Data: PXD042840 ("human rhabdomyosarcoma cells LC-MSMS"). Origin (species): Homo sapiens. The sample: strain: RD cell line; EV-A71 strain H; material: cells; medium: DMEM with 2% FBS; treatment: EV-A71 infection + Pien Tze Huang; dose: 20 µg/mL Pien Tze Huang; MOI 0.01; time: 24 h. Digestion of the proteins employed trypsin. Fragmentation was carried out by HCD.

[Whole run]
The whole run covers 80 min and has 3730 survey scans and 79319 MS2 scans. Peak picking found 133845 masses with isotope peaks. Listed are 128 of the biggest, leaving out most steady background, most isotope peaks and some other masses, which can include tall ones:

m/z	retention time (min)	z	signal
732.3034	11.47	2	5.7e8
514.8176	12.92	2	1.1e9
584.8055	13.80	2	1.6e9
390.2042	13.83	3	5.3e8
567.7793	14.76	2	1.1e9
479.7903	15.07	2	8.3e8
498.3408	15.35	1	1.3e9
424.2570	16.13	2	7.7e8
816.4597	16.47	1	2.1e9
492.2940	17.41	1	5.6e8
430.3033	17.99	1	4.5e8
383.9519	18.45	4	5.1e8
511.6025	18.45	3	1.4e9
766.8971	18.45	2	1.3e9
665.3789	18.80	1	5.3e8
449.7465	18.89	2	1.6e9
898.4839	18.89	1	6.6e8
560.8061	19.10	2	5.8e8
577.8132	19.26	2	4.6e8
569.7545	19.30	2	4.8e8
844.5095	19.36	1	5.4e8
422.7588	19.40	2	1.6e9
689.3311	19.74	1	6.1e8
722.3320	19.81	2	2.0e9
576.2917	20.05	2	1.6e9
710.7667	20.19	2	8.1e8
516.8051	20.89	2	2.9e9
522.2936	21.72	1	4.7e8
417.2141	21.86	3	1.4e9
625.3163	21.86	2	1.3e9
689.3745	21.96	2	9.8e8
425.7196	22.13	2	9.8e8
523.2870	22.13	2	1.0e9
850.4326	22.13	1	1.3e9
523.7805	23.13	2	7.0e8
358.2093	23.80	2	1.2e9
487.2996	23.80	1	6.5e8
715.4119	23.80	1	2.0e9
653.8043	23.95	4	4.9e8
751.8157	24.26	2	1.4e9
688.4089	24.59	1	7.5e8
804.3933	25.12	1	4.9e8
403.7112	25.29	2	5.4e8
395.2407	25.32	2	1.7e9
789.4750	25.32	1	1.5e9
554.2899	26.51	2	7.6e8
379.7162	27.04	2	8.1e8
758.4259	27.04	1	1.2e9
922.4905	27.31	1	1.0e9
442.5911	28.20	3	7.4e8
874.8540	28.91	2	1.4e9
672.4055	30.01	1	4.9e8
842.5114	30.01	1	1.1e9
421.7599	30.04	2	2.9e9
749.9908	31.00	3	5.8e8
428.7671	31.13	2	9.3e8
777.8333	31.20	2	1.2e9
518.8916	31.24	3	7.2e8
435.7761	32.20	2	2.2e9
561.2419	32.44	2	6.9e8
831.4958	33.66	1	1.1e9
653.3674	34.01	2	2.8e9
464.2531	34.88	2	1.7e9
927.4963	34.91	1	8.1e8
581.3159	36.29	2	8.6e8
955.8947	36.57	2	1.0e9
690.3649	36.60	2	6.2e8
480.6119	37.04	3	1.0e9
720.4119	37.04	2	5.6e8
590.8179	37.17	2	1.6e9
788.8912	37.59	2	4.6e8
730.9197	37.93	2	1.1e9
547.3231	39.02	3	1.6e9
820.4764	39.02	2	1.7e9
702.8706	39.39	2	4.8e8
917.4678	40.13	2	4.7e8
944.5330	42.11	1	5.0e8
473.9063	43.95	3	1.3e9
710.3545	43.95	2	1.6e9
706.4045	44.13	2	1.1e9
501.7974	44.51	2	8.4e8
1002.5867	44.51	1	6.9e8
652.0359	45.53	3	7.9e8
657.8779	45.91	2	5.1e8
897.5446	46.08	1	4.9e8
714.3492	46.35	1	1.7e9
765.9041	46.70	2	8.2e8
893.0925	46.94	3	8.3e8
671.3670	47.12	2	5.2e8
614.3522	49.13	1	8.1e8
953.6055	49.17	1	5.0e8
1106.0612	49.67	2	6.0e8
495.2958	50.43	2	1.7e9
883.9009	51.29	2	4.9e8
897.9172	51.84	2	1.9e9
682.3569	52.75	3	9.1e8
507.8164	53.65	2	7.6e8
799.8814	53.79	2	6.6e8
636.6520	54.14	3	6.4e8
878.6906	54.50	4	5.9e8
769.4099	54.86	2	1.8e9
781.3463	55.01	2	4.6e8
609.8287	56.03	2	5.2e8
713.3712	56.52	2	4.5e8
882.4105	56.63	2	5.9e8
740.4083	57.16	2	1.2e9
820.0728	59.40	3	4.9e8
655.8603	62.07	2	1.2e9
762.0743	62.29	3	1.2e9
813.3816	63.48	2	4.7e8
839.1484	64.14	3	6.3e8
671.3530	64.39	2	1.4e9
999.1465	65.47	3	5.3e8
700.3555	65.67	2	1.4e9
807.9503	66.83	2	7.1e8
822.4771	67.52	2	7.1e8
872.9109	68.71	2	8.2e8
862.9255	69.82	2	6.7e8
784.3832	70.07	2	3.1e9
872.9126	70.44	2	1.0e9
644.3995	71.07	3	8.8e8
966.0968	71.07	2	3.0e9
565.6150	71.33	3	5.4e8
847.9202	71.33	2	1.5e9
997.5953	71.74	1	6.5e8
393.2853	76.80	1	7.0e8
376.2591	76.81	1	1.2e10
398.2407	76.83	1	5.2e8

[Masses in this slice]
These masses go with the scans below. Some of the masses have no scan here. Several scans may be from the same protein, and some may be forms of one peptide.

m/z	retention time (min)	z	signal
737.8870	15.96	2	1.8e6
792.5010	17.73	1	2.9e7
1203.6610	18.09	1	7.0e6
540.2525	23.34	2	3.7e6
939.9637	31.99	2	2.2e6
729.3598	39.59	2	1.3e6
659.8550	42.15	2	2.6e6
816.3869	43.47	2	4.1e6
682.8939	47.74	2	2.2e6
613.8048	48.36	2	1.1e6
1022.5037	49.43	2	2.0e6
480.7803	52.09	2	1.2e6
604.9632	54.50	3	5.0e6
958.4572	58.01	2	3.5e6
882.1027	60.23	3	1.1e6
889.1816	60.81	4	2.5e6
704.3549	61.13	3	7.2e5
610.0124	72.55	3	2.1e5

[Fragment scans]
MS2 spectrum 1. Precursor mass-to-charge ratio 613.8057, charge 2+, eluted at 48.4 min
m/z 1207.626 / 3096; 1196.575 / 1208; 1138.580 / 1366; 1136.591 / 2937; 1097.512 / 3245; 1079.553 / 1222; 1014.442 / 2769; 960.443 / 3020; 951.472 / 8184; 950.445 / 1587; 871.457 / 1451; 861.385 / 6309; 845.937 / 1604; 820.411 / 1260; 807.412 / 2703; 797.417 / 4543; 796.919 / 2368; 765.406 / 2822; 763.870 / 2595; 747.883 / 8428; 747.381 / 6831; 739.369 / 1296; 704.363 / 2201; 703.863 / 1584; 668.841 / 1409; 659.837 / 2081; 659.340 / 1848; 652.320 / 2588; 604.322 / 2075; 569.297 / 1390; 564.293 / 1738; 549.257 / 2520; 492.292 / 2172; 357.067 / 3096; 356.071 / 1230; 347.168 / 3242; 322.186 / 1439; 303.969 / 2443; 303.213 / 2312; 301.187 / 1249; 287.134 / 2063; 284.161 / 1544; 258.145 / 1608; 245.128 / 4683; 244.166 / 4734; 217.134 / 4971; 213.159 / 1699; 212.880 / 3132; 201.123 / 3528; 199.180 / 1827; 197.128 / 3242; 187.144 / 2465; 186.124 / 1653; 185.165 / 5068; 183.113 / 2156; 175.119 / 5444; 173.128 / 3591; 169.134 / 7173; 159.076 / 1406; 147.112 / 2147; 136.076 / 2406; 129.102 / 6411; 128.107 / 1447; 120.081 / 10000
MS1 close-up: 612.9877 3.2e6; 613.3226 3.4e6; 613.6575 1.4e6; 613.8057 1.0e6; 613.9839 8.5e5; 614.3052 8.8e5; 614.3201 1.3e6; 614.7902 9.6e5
Fragment assignments: -
Call: no reliable match

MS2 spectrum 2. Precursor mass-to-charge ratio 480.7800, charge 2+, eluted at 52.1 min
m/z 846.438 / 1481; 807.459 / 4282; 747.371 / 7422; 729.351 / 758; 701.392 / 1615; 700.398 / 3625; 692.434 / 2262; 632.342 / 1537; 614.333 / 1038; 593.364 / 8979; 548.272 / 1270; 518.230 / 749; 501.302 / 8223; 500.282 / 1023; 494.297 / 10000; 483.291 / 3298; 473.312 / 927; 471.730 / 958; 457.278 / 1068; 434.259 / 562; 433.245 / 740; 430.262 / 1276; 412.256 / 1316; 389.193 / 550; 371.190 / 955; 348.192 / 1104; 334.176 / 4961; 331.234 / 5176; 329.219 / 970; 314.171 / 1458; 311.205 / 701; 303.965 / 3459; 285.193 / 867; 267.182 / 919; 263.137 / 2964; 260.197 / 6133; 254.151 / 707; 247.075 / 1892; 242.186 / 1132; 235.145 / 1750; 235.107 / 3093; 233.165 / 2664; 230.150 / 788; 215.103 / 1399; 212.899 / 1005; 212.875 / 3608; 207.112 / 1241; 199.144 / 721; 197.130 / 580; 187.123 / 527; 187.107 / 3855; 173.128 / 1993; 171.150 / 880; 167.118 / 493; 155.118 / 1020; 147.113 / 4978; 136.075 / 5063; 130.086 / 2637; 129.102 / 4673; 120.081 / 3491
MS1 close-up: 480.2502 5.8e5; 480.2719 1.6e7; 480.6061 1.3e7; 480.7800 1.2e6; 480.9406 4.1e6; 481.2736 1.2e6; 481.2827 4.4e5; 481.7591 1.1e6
Fragment assignments:
y2+ 260.197
y3+ 331.234
y1+ 147.113
y1-H2O+ 129.102
y1-NH3+ 130.086
y5+ 632.342
b2+ 242.186
y5-H2O+ 614.333
y4-NH3+ 500.282
b3+ 329.219
b3-H2O+ 311.205
Call: KISDWALK [fair]
Source protein: E3 ubiquitin-protein ligase SHPRH (SHPRH, Q149N8), if the peptide is right
Probable second peptide in the scan: KTVTAMDVVYALK, charge 3, m/z 480.27; its peaks: b2+ 230.150, y4+ 494.297, b5+ 501.302, y5+ 593.364, y6+ 692.434, b7+ 747.371, y7+ 807.459, b8+ 846.438

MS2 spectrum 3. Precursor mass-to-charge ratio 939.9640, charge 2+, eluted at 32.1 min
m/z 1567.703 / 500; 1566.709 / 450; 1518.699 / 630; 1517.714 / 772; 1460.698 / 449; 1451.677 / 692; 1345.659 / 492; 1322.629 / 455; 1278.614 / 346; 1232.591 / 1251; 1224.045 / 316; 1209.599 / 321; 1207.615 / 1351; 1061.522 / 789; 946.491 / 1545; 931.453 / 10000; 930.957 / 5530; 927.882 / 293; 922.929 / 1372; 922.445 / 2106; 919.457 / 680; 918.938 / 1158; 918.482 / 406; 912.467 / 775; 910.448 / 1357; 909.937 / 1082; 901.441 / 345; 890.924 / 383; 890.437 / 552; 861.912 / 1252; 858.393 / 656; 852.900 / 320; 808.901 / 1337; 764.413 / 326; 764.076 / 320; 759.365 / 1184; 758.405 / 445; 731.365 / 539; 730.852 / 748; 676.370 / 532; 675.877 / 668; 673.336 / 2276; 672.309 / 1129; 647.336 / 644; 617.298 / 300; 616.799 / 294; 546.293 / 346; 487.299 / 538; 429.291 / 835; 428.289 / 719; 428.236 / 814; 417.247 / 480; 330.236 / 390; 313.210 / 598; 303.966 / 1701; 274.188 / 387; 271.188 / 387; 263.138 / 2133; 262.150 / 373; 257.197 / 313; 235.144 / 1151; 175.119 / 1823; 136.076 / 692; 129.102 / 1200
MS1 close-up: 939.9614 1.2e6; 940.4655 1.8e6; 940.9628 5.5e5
Fragment assignments:
precursor-NH3++ 931.453
precursor-H2O++ 930.957
y1+ 175.119
y10+ 1207.615
y14++ 861.912
b5+ 672.309
b3+ 428.236
Imm-Y 136.076
y12+ 1451.677
b2+ 313.210
y4+ 487.299
y13+ isotope 1567.703
y11+ 1322.629
y13+ 1566.709
b14++ 852.900
Call: RRDEDMLYSPELAQR [firm]
Source protein: WW domain-binding protein 11 (WBP11, Q9Y2W2)

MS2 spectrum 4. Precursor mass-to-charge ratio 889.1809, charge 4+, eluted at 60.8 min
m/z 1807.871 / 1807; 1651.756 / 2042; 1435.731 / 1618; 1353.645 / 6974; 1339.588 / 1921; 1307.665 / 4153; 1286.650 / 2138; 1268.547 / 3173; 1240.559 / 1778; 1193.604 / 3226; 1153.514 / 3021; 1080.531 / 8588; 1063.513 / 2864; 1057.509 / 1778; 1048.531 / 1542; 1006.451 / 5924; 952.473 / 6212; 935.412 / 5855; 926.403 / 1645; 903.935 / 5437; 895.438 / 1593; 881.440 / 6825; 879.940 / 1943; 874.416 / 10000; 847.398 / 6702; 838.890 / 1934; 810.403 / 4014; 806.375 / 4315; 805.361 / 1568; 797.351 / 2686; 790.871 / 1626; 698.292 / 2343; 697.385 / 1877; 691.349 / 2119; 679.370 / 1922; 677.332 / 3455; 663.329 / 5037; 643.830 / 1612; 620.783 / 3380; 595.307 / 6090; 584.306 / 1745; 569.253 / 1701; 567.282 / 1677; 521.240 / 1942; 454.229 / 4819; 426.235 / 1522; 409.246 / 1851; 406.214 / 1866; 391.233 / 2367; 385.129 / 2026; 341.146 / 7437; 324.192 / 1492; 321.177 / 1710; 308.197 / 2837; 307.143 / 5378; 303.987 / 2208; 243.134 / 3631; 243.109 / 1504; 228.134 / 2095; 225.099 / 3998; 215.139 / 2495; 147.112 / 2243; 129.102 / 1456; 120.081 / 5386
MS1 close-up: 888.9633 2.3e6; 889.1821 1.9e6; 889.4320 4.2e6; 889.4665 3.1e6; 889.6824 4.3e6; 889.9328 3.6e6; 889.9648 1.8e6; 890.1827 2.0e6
Fragment assignments: -
Call: unknown

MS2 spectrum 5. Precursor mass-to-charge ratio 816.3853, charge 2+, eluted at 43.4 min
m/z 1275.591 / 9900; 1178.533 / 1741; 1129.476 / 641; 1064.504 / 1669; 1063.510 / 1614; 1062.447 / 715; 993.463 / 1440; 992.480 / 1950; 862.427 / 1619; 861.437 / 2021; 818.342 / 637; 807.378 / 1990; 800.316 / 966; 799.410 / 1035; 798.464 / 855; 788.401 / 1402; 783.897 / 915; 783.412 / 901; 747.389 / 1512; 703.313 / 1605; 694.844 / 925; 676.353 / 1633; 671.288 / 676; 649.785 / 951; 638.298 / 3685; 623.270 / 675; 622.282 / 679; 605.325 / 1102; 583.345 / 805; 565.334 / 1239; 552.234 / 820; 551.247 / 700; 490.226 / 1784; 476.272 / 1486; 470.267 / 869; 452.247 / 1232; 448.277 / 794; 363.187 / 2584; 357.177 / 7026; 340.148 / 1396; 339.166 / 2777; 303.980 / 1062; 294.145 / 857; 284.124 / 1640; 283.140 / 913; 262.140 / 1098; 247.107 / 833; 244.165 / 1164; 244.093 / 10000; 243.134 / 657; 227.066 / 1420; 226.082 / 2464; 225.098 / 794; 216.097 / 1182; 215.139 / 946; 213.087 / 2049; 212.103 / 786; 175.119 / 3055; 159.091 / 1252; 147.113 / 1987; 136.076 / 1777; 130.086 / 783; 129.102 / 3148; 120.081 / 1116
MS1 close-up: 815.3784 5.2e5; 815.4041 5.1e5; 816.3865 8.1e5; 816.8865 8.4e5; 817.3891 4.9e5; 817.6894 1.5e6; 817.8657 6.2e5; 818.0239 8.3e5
Fragment assignments:
b2+ 244.093
y12+ 1275.591
b3+ 357.177
y12++ 638.298
y1-H2O+ 129.102
b3-H2O+ 339.166
y3+ 363.187
b2-H2O+ 226.082
PN(+0.98) internal 213.087
y8+ 861.437
precursor-H2O++ 807.378
y1+ 147.113
y9+ 992.480
y11+ 1178.533
y10+ isotope 1064.504
PN(+0.98)A internal 284.124
y6+ 676.353
y10+ 1063.510
y7+ 747.389
y4+ 476.272
b2-NH3+ 227.066
b3-NH3+ 340.148
a2+ 216.097
y2+ 262.140
IT internal 215.139
y13++ 694.844
b5-NH3+ 552.234
y1-NH3+ 130.086
b5-H2O+ 551.247
b6-H2O+ 622.282
b6-NH3+ 623.270
EI internal 243.134
Call: QDLPN(+0.98)AMNAAEITDK [firm]
Source protein: ADP-ribosylation factor 1 (ARF1, P84077) (or a close relative)

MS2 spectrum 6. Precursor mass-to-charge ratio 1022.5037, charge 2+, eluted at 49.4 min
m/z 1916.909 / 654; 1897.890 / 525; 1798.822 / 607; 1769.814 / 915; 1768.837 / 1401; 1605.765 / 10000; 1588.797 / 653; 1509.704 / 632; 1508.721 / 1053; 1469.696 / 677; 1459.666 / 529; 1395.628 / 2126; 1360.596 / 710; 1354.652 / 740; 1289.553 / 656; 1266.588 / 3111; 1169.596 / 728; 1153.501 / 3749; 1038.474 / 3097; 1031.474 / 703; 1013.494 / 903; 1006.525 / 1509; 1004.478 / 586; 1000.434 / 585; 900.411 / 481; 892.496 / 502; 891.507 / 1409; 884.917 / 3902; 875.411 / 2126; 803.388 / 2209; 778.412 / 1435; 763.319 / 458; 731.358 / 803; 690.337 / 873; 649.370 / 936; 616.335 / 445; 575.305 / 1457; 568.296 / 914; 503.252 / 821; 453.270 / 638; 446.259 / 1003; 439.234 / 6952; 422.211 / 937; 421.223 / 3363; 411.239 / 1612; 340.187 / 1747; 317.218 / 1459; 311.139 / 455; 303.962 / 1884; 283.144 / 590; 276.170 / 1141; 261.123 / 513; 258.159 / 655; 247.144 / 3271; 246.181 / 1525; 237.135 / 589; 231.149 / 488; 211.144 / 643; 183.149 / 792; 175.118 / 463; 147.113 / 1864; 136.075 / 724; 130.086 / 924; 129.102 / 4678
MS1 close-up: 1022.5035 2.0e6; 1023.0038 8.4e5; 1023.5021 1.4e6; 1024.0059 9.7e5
Fragment assignments:
y14+ 1605.765
b3+ 439.234
y1-H2O+ 129.102
y15++ 884.917
y10+ 1153.501
b3-H2O+ 421.223
y11+ 1266.588
y9+ 1038.474
y14++ 803.388
y8+ 875.411
y12+ 1395.628
y1+ 147.113
PLE internal 340.187
a3+ 411.239
y2+ 246.181
b8+ 1006.525
y3+ 317.218
y5+ 575.305
b6+ 778.412
b7+ 891.507
y15+ 1768.837
b2+ 276.170
y13+ 1508.721
y4+ 446.259
b3-NH3+ 422.211
b5+ 649.370
y1-NH3+ 130.086
PLEID internal 568.296
precursor-H2O++ 1013.494
y6+ 690.337
YPLE internal 503.252
PLEIDY internal 731.358
PL-CO internal 183.149
b11+ 1354.652
b9+ 1169.596
Imm-Y 136.075
b12+ 1469.696
b2-H2O+ 258.159
PL internal 211.144
PLEI internal 453.270
b15+ 1798.822
FY-CO internal 283.144
b16+ 1897.890
YP internal 261.123
FY internal 311.139
Call: KFYPLEIDYGQDEEAVK [firm]
Source protein: Poly [ADP-ribose] polymerase 1 (PARP1, P09874)

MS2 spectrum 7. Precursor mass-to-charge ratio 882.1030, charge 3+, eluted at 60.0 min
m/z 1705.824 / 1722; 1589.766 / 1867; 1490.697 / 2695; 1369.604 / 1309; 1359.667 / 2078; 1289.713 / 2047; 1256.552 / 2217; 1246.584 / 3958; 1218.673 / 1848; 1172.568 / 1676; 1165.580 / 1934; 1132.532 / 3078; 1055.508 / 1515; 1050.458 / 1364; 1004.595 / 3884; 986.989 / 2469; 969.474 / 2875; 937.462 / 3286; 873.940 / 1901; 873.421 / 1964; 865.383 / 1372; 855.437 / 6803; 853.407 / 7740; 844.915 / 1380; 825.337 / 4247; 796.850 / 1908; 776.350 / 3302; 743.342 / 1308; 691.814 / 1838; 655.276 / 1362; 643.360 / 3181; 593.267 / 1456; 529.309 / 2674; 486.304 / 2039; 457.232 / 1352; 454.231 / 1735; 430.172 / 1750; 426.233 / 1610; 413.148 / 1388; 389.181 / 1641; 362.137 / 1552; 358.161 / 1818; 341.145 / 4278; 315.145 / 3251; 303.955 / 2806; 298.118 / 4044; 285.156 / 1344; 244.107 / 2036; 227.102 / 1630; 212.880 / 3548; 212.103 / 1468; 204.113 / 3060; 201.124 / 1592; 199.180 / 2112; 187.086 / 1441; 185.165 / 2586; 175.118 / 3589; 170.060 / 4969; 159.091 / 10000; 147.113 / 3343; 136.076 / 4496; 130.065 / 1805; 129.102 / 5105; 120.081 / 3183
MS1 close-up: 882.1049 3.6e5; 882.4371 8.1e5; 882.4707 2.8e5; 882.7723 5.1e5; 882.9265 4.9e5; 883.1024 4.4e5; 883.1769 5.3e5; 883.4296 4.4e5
Fragment assignments:
Imm-W 159.091
y7+ 855.437
Imm-Y 136.076
b2-NH3+ 298.118
y10+ 1246.584
y1+ 175.118
y16++ 937.462
b2+ 315.145
y5+ 643.360
y9+ 1132.532
y8+ 969.474
y12+ 1490.697
y4+ 529.309
y17++ 986.989
y11+ 1359.667
y20++ 1165.580
y13+ 1589.766
DLE internal 358.161
b3+ 430.172
b9+ 1055.508
NP internal 212.103
b3-NH3+ 413.148
y14++ 844.915
b5-NH3+ 655.276
DLEV internal 457.232
VGQ internal 285.156
Call: WQDLEVGQVVMLNYNPDNPKER [firm]
Source protein: E3 ubiquitin-protein ligase UHRF1 (UHRF1, Q96T88)

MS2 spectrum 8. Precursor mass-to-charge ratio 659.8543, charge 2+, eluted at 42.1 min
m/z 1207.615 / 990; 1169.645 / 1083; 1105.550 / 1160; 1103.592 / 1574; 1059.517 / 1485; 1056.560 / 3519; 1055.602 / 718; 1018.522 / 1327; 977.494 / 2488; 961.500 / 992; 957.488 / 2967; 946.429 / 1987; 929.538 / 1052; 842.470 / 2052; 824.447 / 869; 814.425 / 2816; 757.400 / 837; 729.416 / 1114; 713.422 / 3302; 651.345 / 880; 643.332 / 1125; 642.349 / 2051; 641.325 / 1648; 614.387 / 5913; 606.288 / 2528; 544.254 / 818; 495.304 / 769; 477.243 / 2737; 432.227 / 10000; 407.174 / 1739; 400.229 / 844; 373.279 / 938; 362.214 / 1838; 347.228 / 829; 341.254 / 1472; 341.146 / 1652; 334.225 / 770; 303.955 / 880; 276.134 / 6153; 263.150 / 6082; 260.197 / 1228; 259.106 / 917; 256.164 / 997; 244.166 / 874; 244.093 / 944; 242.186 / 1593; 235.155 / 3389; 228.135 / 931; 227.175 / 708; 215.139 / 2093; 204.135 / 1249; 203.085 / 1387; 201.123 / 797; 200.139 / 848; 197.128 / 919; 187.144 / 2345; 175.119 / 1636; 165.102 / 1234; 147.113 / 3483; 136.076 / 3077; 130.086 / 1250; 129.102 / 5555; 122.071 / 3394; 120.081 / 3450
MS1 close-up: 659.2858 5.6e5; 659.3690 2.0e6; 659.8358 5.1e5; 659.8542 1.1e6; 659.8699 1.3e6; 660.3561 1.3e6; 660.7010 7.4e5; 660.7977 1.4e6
Fragment assignments:
y1-H2O+ 129.102
y1+ 147.113
Imm-F 120.081
b8+ 946.429
y2-H2O+ 242.186
b9+ 1059.517
y1-NH3+ 130.086
y2+ 260.197
y3+ 373.279
b2+ 228.135
precursor-NH3++ 651.345
a2+ 200.139
Call: QVEPESEFIIK [tentative]; or C(+57.02)LRDAC(+57.02)LGIIK [speculative]
Source protein: Cadherin-9 (CDH9, Q9ULB4), if the peptide is right
Probable second peptide in the scan: GGVSGFGVPPASMR, charge 2, m/z 659.83; its peaks: y1+ 175.119, y7+ 757.400, y8+ 814.425, y9+ 961.500, y11+ 1105.550

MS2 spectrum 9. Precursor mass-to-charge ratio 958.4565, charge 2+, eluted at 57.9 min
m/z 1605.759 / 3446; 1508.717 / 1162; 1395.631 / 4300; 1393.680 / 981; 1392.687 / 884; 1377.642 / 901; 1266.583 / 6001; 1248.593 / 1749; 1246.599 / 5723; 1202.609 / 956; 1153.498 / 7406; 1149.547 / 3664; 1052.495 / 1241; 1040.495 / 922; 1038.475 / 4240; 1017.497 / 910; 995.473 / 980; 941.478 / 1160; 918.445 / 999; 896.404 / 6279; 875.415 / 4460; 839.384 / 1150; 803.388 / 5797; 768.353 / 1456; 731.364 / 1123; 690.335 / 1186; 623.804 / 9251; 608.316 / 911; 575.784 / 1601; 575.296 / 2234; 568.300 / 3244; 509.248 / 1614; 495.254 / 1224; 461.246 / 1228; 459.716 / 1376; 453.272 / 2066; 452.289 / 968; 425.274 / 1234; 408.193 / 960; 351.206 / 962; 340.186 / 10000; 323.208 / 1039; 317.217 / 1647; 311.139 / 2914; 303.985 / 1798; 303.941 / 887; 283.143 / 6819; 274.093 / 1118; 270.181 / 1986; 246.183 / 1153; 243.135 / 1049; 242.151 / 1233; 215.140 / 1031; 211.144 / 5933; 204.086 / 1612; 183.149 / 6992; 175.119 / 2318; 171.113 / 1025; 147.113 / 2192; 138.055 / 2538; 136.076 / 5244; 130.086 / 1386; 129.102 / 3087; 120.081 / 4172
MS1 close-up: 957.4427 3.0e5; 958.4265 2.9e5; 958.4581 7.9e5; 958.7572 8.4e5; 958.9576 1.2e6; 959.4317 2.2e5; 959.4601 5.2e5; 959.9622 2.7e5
Relative to scan 6, the neutral mass is about 128.09 Da lighter. Shared peaks include that scan's y8+, y9+, y10+, y11+, y12+, y13+, y14+ and y14++. Moved by the same mass: that scan's b3+ to 311.139 (b2+ here).
Fragment assignments:
PLE internal 340.186
y10+ 1153.498
PL-CO internal 183.149
a2+ 283.143
y11+ 1266.583
PL internal 211.144
y14++ 803.388
Imm-Y 136.076
y8+ 875.415
y12+ 1395.631
y9+ 1038.475
Imm-F 120.081
y14+ 1605.759
PLEID internal 568.300
y1-H2O+ 129.102
b2+ 311.139
y5+ 575.296
y1+ 147.113
PLEI internal 453.272
y11-H2O+ 1248.593
y3+ 317.217
y1-NH3+ 130.086
y6+ 690.335
y13+ 1508.717
y2+ 246.183
PLEIDY internal 731.364
LE internal 243.135
LE-CO internal 215.140
b3+ 408.193
y12-H2O+ 1377.642
Call: FYPLEIDYGQDEEAVK [firm]
Source protein: Poly [ADP-ribose] polymerase 1 (PARP1, P09874)
Probable second peptide in the scan: GLVYMSIC(+57.02)GENENC(+57.02)PPGVGAC(+57.02)FGQTR, charge 3, m/z 958.42; its peaks: b2+ 171.113, y1+ 175.119, b3+ 270.181, y4+ 461.246, y5+ 608.316, y7+ 839.384, y8+ 896.404, y9+ 995.473, y10+ 1052.495, y11+ 1149.547, y12+ 1246.599

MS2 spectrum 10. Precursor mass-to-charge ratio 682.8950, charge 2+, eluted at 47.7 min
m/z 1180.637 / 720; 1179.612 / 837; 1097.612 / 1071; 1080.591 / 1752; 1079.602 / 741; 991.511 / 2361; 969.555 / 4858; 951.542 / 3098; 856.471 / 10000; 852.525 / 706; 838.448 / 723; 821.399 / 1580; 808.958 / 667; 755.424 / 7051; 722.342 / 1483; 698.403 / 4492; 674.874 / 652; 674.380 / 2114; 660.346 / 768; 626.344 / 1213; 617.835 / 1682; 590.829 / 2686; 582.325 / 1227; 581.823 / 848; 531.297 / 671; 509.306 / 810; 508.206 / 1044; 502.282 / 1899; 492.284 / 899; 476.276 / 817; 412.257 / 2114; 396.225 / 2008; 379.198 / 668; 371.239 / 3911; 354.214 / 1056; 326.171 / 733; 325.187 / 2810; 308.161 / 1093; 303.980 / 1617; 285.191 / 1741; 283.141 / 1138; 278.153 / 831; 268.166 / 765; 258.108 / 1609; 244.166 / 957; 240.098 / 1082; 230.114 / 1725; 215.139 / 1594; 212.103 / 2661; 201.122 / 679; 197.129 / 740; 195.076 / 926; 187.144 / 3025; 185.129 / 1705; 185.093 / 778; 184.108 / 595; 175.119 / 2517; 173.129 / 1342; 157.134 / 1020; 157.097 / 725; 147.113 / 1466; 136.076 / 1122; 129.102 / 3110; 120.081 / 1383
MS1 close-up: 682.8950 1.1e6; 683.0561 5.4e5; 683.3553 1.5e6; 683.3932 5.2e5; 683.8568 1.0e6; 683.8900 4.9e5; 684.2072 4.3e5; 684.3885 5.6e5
Fragment assignments:
y8+ 856.471
y7+ 755.424
y9+ 969.555
y6+ 698.403
y3+ 371.239
y9-H2O+ 951.542
LT-CO internal 187.144
T(-18.01)QL internal 325.187
y11++ 590.829
T(-18.01)Q internal 212.103
y1+ 175.119
precursor-NH3++ 674.380
b4+ 396.225
y4+ 502.282
y10-NH3+ 1080.591
b2+ 185.129
y12-NH3++ 617.835
LT internal 215.139
y12++ 626.344
AT(-18.01)Q internal 283.141
y10+ 1097.612
y3-NH3+ 354.214
a2+ 157.134
b5-NH3+ 492.284
y11-H2O++ 581.823
y9-H2O++ 476.276
b5+ 509.306
b3+ 268.166
y10-H2O+ 1079.602
PV internal 197.129
b4-NH3+ 379.198
T(-18.01)Q-CO internal 184.108
Call: LAT(-18.01)QLTGPVMPVR [good]
Source protein: Large ribosomal subunit protein eL13 (RPL13, P26373)

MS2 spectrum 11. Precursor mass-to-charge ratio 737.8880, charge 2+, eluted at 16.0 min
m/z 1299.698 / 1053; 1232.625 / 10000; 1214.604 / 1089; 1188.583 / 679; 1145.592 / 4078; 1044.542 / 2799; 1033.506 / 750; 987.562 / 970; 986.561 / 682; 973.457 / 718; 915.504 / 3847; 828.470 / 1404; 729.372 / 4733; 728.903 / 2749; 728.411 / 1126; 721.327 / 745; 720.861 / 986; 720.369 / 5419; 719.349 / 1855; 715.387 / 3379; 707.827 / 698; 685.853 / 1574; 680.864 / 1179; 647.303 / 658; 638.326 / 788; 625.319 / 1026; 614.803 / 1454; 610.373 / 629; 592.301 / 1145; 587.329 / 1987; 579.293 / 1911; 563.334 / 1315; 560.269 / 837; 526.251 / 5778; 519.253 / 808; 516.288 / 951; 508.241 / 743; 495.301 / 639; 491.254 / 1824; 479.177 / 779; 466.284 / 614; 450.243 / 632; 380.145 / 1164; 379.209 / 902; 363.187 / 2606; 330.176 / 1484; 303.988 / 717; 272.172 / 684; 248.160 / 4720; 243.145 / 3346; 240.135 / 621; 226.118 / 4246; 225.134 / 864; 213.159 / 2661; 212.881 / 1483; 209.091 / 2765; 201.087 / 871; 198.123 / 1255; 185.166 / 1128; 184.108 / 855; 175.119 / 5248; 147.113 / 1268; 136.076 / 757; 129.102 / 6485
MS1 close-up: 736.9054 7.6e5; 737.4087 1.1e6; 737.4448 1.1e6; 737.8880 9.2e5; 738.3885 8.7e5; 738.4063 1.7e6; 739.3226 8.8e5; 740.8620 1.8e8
Fragment assignments:
y11+ 1232.625
y1+ 175.119
precursor-NH3++ 729.372
b2-NH3+ 226.118
y10+ 1145.592
y8+ 915.504
y6+ 715.387
b2+ 243.145
y9+ 1044.542
y5+ 587.329
b3+ 330.176
y7+ 828.470
y12++ 680.864
y11-H2O+ 1214.604
y4+ 516.288
b2-H2O+ 225.134
b5+ 560.269
b6+ 647.303
Call: NKSTESLQANVQR [firm]
Source protein: Large ribosomal subunit protein eL13 (RPL13, P26373)

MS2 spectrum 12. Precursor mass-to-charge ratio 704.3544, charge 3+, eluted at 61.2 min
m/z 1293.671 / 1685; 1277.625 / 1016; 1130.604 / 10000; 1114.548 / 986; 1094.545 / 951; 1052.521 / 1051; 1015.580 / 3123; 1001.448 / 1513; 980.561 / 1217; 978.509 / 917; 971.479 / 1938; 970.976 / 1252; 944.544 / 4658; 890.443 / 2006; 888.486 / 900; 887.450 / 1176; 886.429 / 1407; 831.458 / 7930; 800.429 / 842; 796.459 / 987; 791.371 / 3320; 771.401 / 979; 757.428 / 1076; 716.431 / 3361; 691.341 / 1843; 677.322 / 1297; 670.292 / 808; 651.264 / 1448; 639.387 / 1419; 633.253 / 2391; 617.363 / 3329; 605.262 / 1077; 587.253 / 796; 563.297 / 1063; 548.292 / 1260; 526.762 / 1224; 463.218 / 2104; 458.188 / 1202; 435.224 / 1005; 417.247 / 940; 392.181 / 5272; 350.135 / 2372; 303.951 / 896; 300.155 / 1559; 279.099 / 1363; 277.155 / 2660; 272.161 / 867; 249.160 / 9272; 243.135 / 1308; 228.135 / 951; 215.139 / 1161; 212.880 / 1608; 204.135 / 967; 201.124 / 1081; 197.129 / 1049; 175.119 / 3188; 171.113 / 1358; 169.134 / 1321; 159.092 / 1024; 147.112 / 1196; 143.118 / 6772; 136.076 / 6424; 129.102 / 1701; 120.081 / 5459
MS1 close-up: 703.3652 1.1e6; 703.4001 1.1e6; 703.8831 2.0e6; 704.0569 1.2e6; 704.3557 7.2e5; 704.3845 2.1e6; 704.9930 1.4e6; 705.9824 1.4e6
Fragment assignments:
a2+ 143.118
Imm-Y 136.076
y16++ isotope 971.479
y1-H2O+ 129.102
y8+ 1001.448
y7+ 886.429
b2+ 171.113
y16++ 970.976
y1+ 147.112
Imm-W 159.092
y10+ 1277.625
y9+ 1114.548
y6+ 771.401
b3+ 228.135
Call: GIGIENIHYLN(+0.98)DGLWHMK [good]
Source protein: Malignant T-cell-amplified sequence 1 (MCTS1, Q9ULC4) (or a close relative)

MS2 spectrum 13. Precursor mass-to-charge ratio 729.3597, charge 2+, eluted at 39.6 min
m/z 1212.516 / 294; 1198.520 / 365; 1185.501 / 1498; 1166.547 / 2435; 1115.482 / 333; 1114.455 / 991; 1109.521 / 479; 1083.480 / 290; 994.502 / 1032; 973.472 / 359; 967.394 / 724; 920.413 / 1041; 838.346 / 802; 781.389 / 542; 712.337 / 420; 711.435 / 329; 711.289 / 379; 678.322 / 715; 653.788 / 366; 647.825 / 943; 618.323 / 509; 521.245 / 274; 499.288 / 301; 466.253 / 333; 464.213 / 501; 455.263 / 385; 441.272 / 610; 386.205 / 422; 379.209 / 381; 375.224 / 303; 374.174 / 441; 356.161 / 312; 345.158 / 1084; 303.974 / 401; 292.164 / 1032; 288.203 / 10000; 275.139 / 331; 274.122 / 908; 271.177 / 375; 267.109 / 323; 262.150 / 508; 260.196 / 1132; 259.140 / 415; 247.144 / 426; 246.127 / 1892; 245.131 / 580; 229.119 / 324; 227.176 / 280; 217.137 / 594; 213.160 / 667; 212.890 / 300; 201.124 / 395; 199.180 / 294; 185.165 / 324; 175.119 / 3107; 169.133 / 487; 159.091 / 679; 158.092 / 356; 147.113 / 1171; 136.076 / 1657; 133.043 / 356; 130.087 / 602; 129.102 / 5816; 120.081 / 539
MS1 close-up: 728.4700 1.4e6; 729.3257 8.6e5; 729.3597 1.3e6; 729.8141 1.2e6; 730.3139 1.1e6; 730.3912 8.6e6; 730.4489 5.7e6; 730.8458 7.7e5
Fragment assignments:
y1-H2O+ 129.102
y11+ 1166.547
Imm-Y 136.076
y1+ 147.113
y2+ 260.196
y9+ 994.502
b2+ 292.164
y12++ 647.825
Imm-W 159.091
y1-NH3+ 130.087
y6+ 781.389
y5+ 618.323
b4+ 464.213
y10+ 1109.521
b11+ 1198.520
b2-NH3+ 275.139
y3+ 375.224
b10+ 1083.480
Call: YKGN(+0.98)GGVYGWDLK [firm]
Source protein: Dolichol-phosphate mannosyltransferase subunit 1 (DPM1, O60762)

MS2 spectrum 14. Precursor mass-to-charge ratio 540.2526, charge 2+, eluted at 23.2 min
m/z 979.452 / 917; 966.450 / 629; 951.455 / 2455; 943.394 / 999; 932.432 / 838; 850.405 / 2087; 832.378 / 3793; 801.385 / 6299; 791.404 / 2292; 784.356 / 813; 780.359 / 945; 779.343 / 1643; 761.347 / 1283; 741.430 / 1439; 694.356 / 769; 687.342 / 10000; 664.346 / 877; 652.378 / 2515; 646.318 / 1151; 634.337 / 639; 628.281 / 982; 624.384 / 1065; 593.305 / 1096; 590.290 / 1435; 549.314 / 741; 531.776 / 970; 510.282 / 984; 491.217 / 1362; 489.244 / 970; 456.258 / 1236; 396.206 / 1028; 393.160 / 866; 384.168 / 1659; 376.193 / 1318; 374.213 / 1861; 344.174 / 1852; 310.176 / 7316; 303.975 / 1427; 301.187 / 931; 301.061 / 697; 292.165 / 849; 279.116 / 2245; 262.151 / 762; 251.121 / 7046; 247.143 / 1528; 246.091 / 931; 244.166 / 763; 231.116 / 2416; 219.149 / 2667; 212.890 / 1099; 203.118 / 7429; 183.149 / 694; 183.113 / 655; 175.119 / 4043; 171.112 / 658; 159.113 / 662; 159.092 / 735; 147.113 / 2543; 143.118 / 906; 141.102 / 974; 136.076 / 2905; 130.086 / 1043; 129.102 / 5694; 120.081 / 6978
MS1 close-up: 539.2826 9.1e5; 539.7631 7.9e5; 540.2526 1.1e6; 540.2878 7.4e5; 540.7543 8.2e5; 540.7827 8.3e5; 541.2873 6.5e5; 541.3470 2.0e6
Fragment assignments:
y6+ 687.342
a2+ 251.121
Imm-F 120.081
y7+ 801.385
y1+ 175.119
b2+ 279.116
y3+ 374.213
y6++ 344.174
y5+ 590.290
y4+ 489.244
b3+ 393.160
y8+ 932.432
y7-NH3+ 784.356
Call: FMNPTDQAR [firm]
Source protein: WW domain-binding protein 11 (WBP11, Q9Y2W2)

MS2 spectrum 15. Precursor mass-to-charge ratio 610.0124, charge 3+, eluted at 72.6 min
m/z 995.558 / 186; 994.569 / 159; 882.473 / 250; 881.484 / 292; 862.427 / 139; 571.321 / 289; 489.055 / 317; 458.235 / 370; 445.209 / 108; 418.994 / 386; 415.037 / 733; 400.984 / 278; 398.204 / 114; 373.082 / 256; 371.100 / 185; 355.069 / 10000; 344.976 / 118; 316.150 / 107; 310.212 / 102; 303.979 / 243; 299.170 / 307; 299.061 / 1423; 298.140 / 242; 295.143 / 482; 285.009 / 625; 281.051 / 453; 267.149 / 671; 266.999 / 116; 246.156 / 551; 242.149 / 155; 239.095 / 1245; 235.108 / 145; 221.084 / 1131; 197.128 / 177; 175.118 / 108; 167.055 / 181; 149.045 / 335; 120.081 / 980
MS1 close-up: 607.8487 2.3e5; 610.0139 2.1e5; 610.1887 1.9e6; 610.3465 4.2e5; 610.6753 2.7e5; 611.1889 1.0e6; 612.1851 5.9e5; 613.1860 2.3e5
Fragment assignments:
Imm-F 120.081
a2+ 267.149
y2+ 246.156
b2+ 295.143
y4+ 458.235
y8+ 881.484
y5+ 571.321
y9+ 994.569
y1+ 175.118
Call: FFLQGIQLNT(-18.01)ILPDAR [speculative]
Source protein: Lysosome-associated membrane glycoprotein 1 (LAMP1, P11279), if the peptide is right

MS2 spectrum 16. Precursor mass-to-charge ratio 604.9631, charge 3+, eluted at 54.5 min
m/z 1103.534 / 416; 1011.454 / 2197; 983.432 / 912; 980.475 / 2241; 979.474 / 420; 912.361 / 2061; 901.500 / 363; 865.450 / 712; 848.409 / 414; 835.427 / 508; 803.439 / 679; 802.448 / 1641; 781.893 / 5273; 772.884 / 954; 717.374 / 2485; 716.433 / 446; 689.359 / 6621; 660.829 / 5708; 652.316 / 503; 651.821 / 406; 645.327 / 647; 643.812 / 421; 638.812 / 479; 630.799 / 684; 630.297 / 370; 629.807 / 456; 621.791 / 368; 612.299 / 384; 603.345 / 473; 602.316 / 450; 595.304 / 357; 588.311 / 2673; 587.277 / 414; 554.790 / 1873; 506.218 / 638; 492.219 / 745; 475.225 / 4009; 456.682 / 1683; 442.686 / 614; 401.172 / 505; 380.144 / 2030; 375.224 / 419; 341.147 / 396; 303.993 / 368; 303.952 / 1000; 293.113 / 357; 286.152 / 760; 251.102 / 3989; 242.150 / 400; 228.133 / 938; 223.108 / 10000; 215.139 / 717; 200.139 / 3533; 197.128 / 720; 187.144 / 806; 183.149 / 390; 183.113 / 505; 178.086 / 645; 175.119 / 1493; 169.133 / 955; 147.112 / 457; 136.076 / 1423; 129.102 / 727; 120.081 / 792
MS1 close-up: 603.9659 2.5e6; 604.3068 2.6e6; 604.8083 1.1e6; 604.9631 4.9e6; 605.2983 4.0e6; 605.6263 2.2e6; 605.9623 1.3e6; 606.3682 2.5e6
Fragment assignments: -
Call: no peptide assigned

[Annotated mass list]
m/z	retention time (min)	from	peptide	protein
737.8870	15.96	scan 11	NKSTESLQANVQR	RPL13
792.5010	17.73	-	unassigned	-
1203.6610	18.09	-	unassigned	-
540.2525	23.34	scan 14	FMNPTDQAR	WBP11
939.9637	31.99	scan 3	RRDEDMLYSPELAQR	WBP11
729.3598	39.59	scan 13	YKGN(+0.98)GGVYGWDLK	DPM1
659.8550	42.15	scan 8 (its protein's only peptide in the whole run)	QVEPESEFIIK (uncertain)	CDH9, if the peptide is right (rests on one peptide)
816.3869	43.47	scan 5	QDLPN(+0.98)AMNAAEITDK	ARF1 (or a close relative)
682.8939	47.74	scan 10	LAT(-18.01)QLTGPVMPVR	RPL13
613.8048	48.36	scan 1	unassigned	-
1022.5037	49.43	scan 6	KFYPLEIDYGQDEEAVK	PARP1
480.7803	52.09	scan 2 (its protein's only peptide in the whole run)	KISDWALK (uncertain)	SHPRH, if the peptide is right (rests on one peptide)
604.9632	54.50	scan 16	unassigned	-
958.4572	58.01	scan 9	FYPLEIDYGQDEEAVK	PARP1
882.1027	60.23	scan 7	WQDLEVGQVVMLNYNPDNPKER	UHRF1
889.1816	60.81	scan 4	unassigned	-
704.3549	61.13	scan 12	GIGIENIHYLN(+0.98)DGLWHMK	MCTS1 (or a close relative)
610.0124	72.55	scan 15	FFLQGIQLNT(-18.01)ILPDAR (only a guess)	LAMP1, if the peptide is right

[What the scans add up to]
- Scans 3 and 14: 2 peptides of WW domain-binding protein 11 (WBP11, Q9Y2W2). These scans cover residues 14-22 and 229-243 of its 641 residues.
- Scans 6 and 9: 2 peptides of Poly [ADP-ribose] polymerase 1 (PARP1, P09874). These scans cover residues 637-653 of its 1014 residues.
- Scans 10 and 11: 2 peptides of Large ribosomal subunit protein eL13 (RPL13, P26373). These scans cover residues 104-116 and 146-158 of its 211 residues.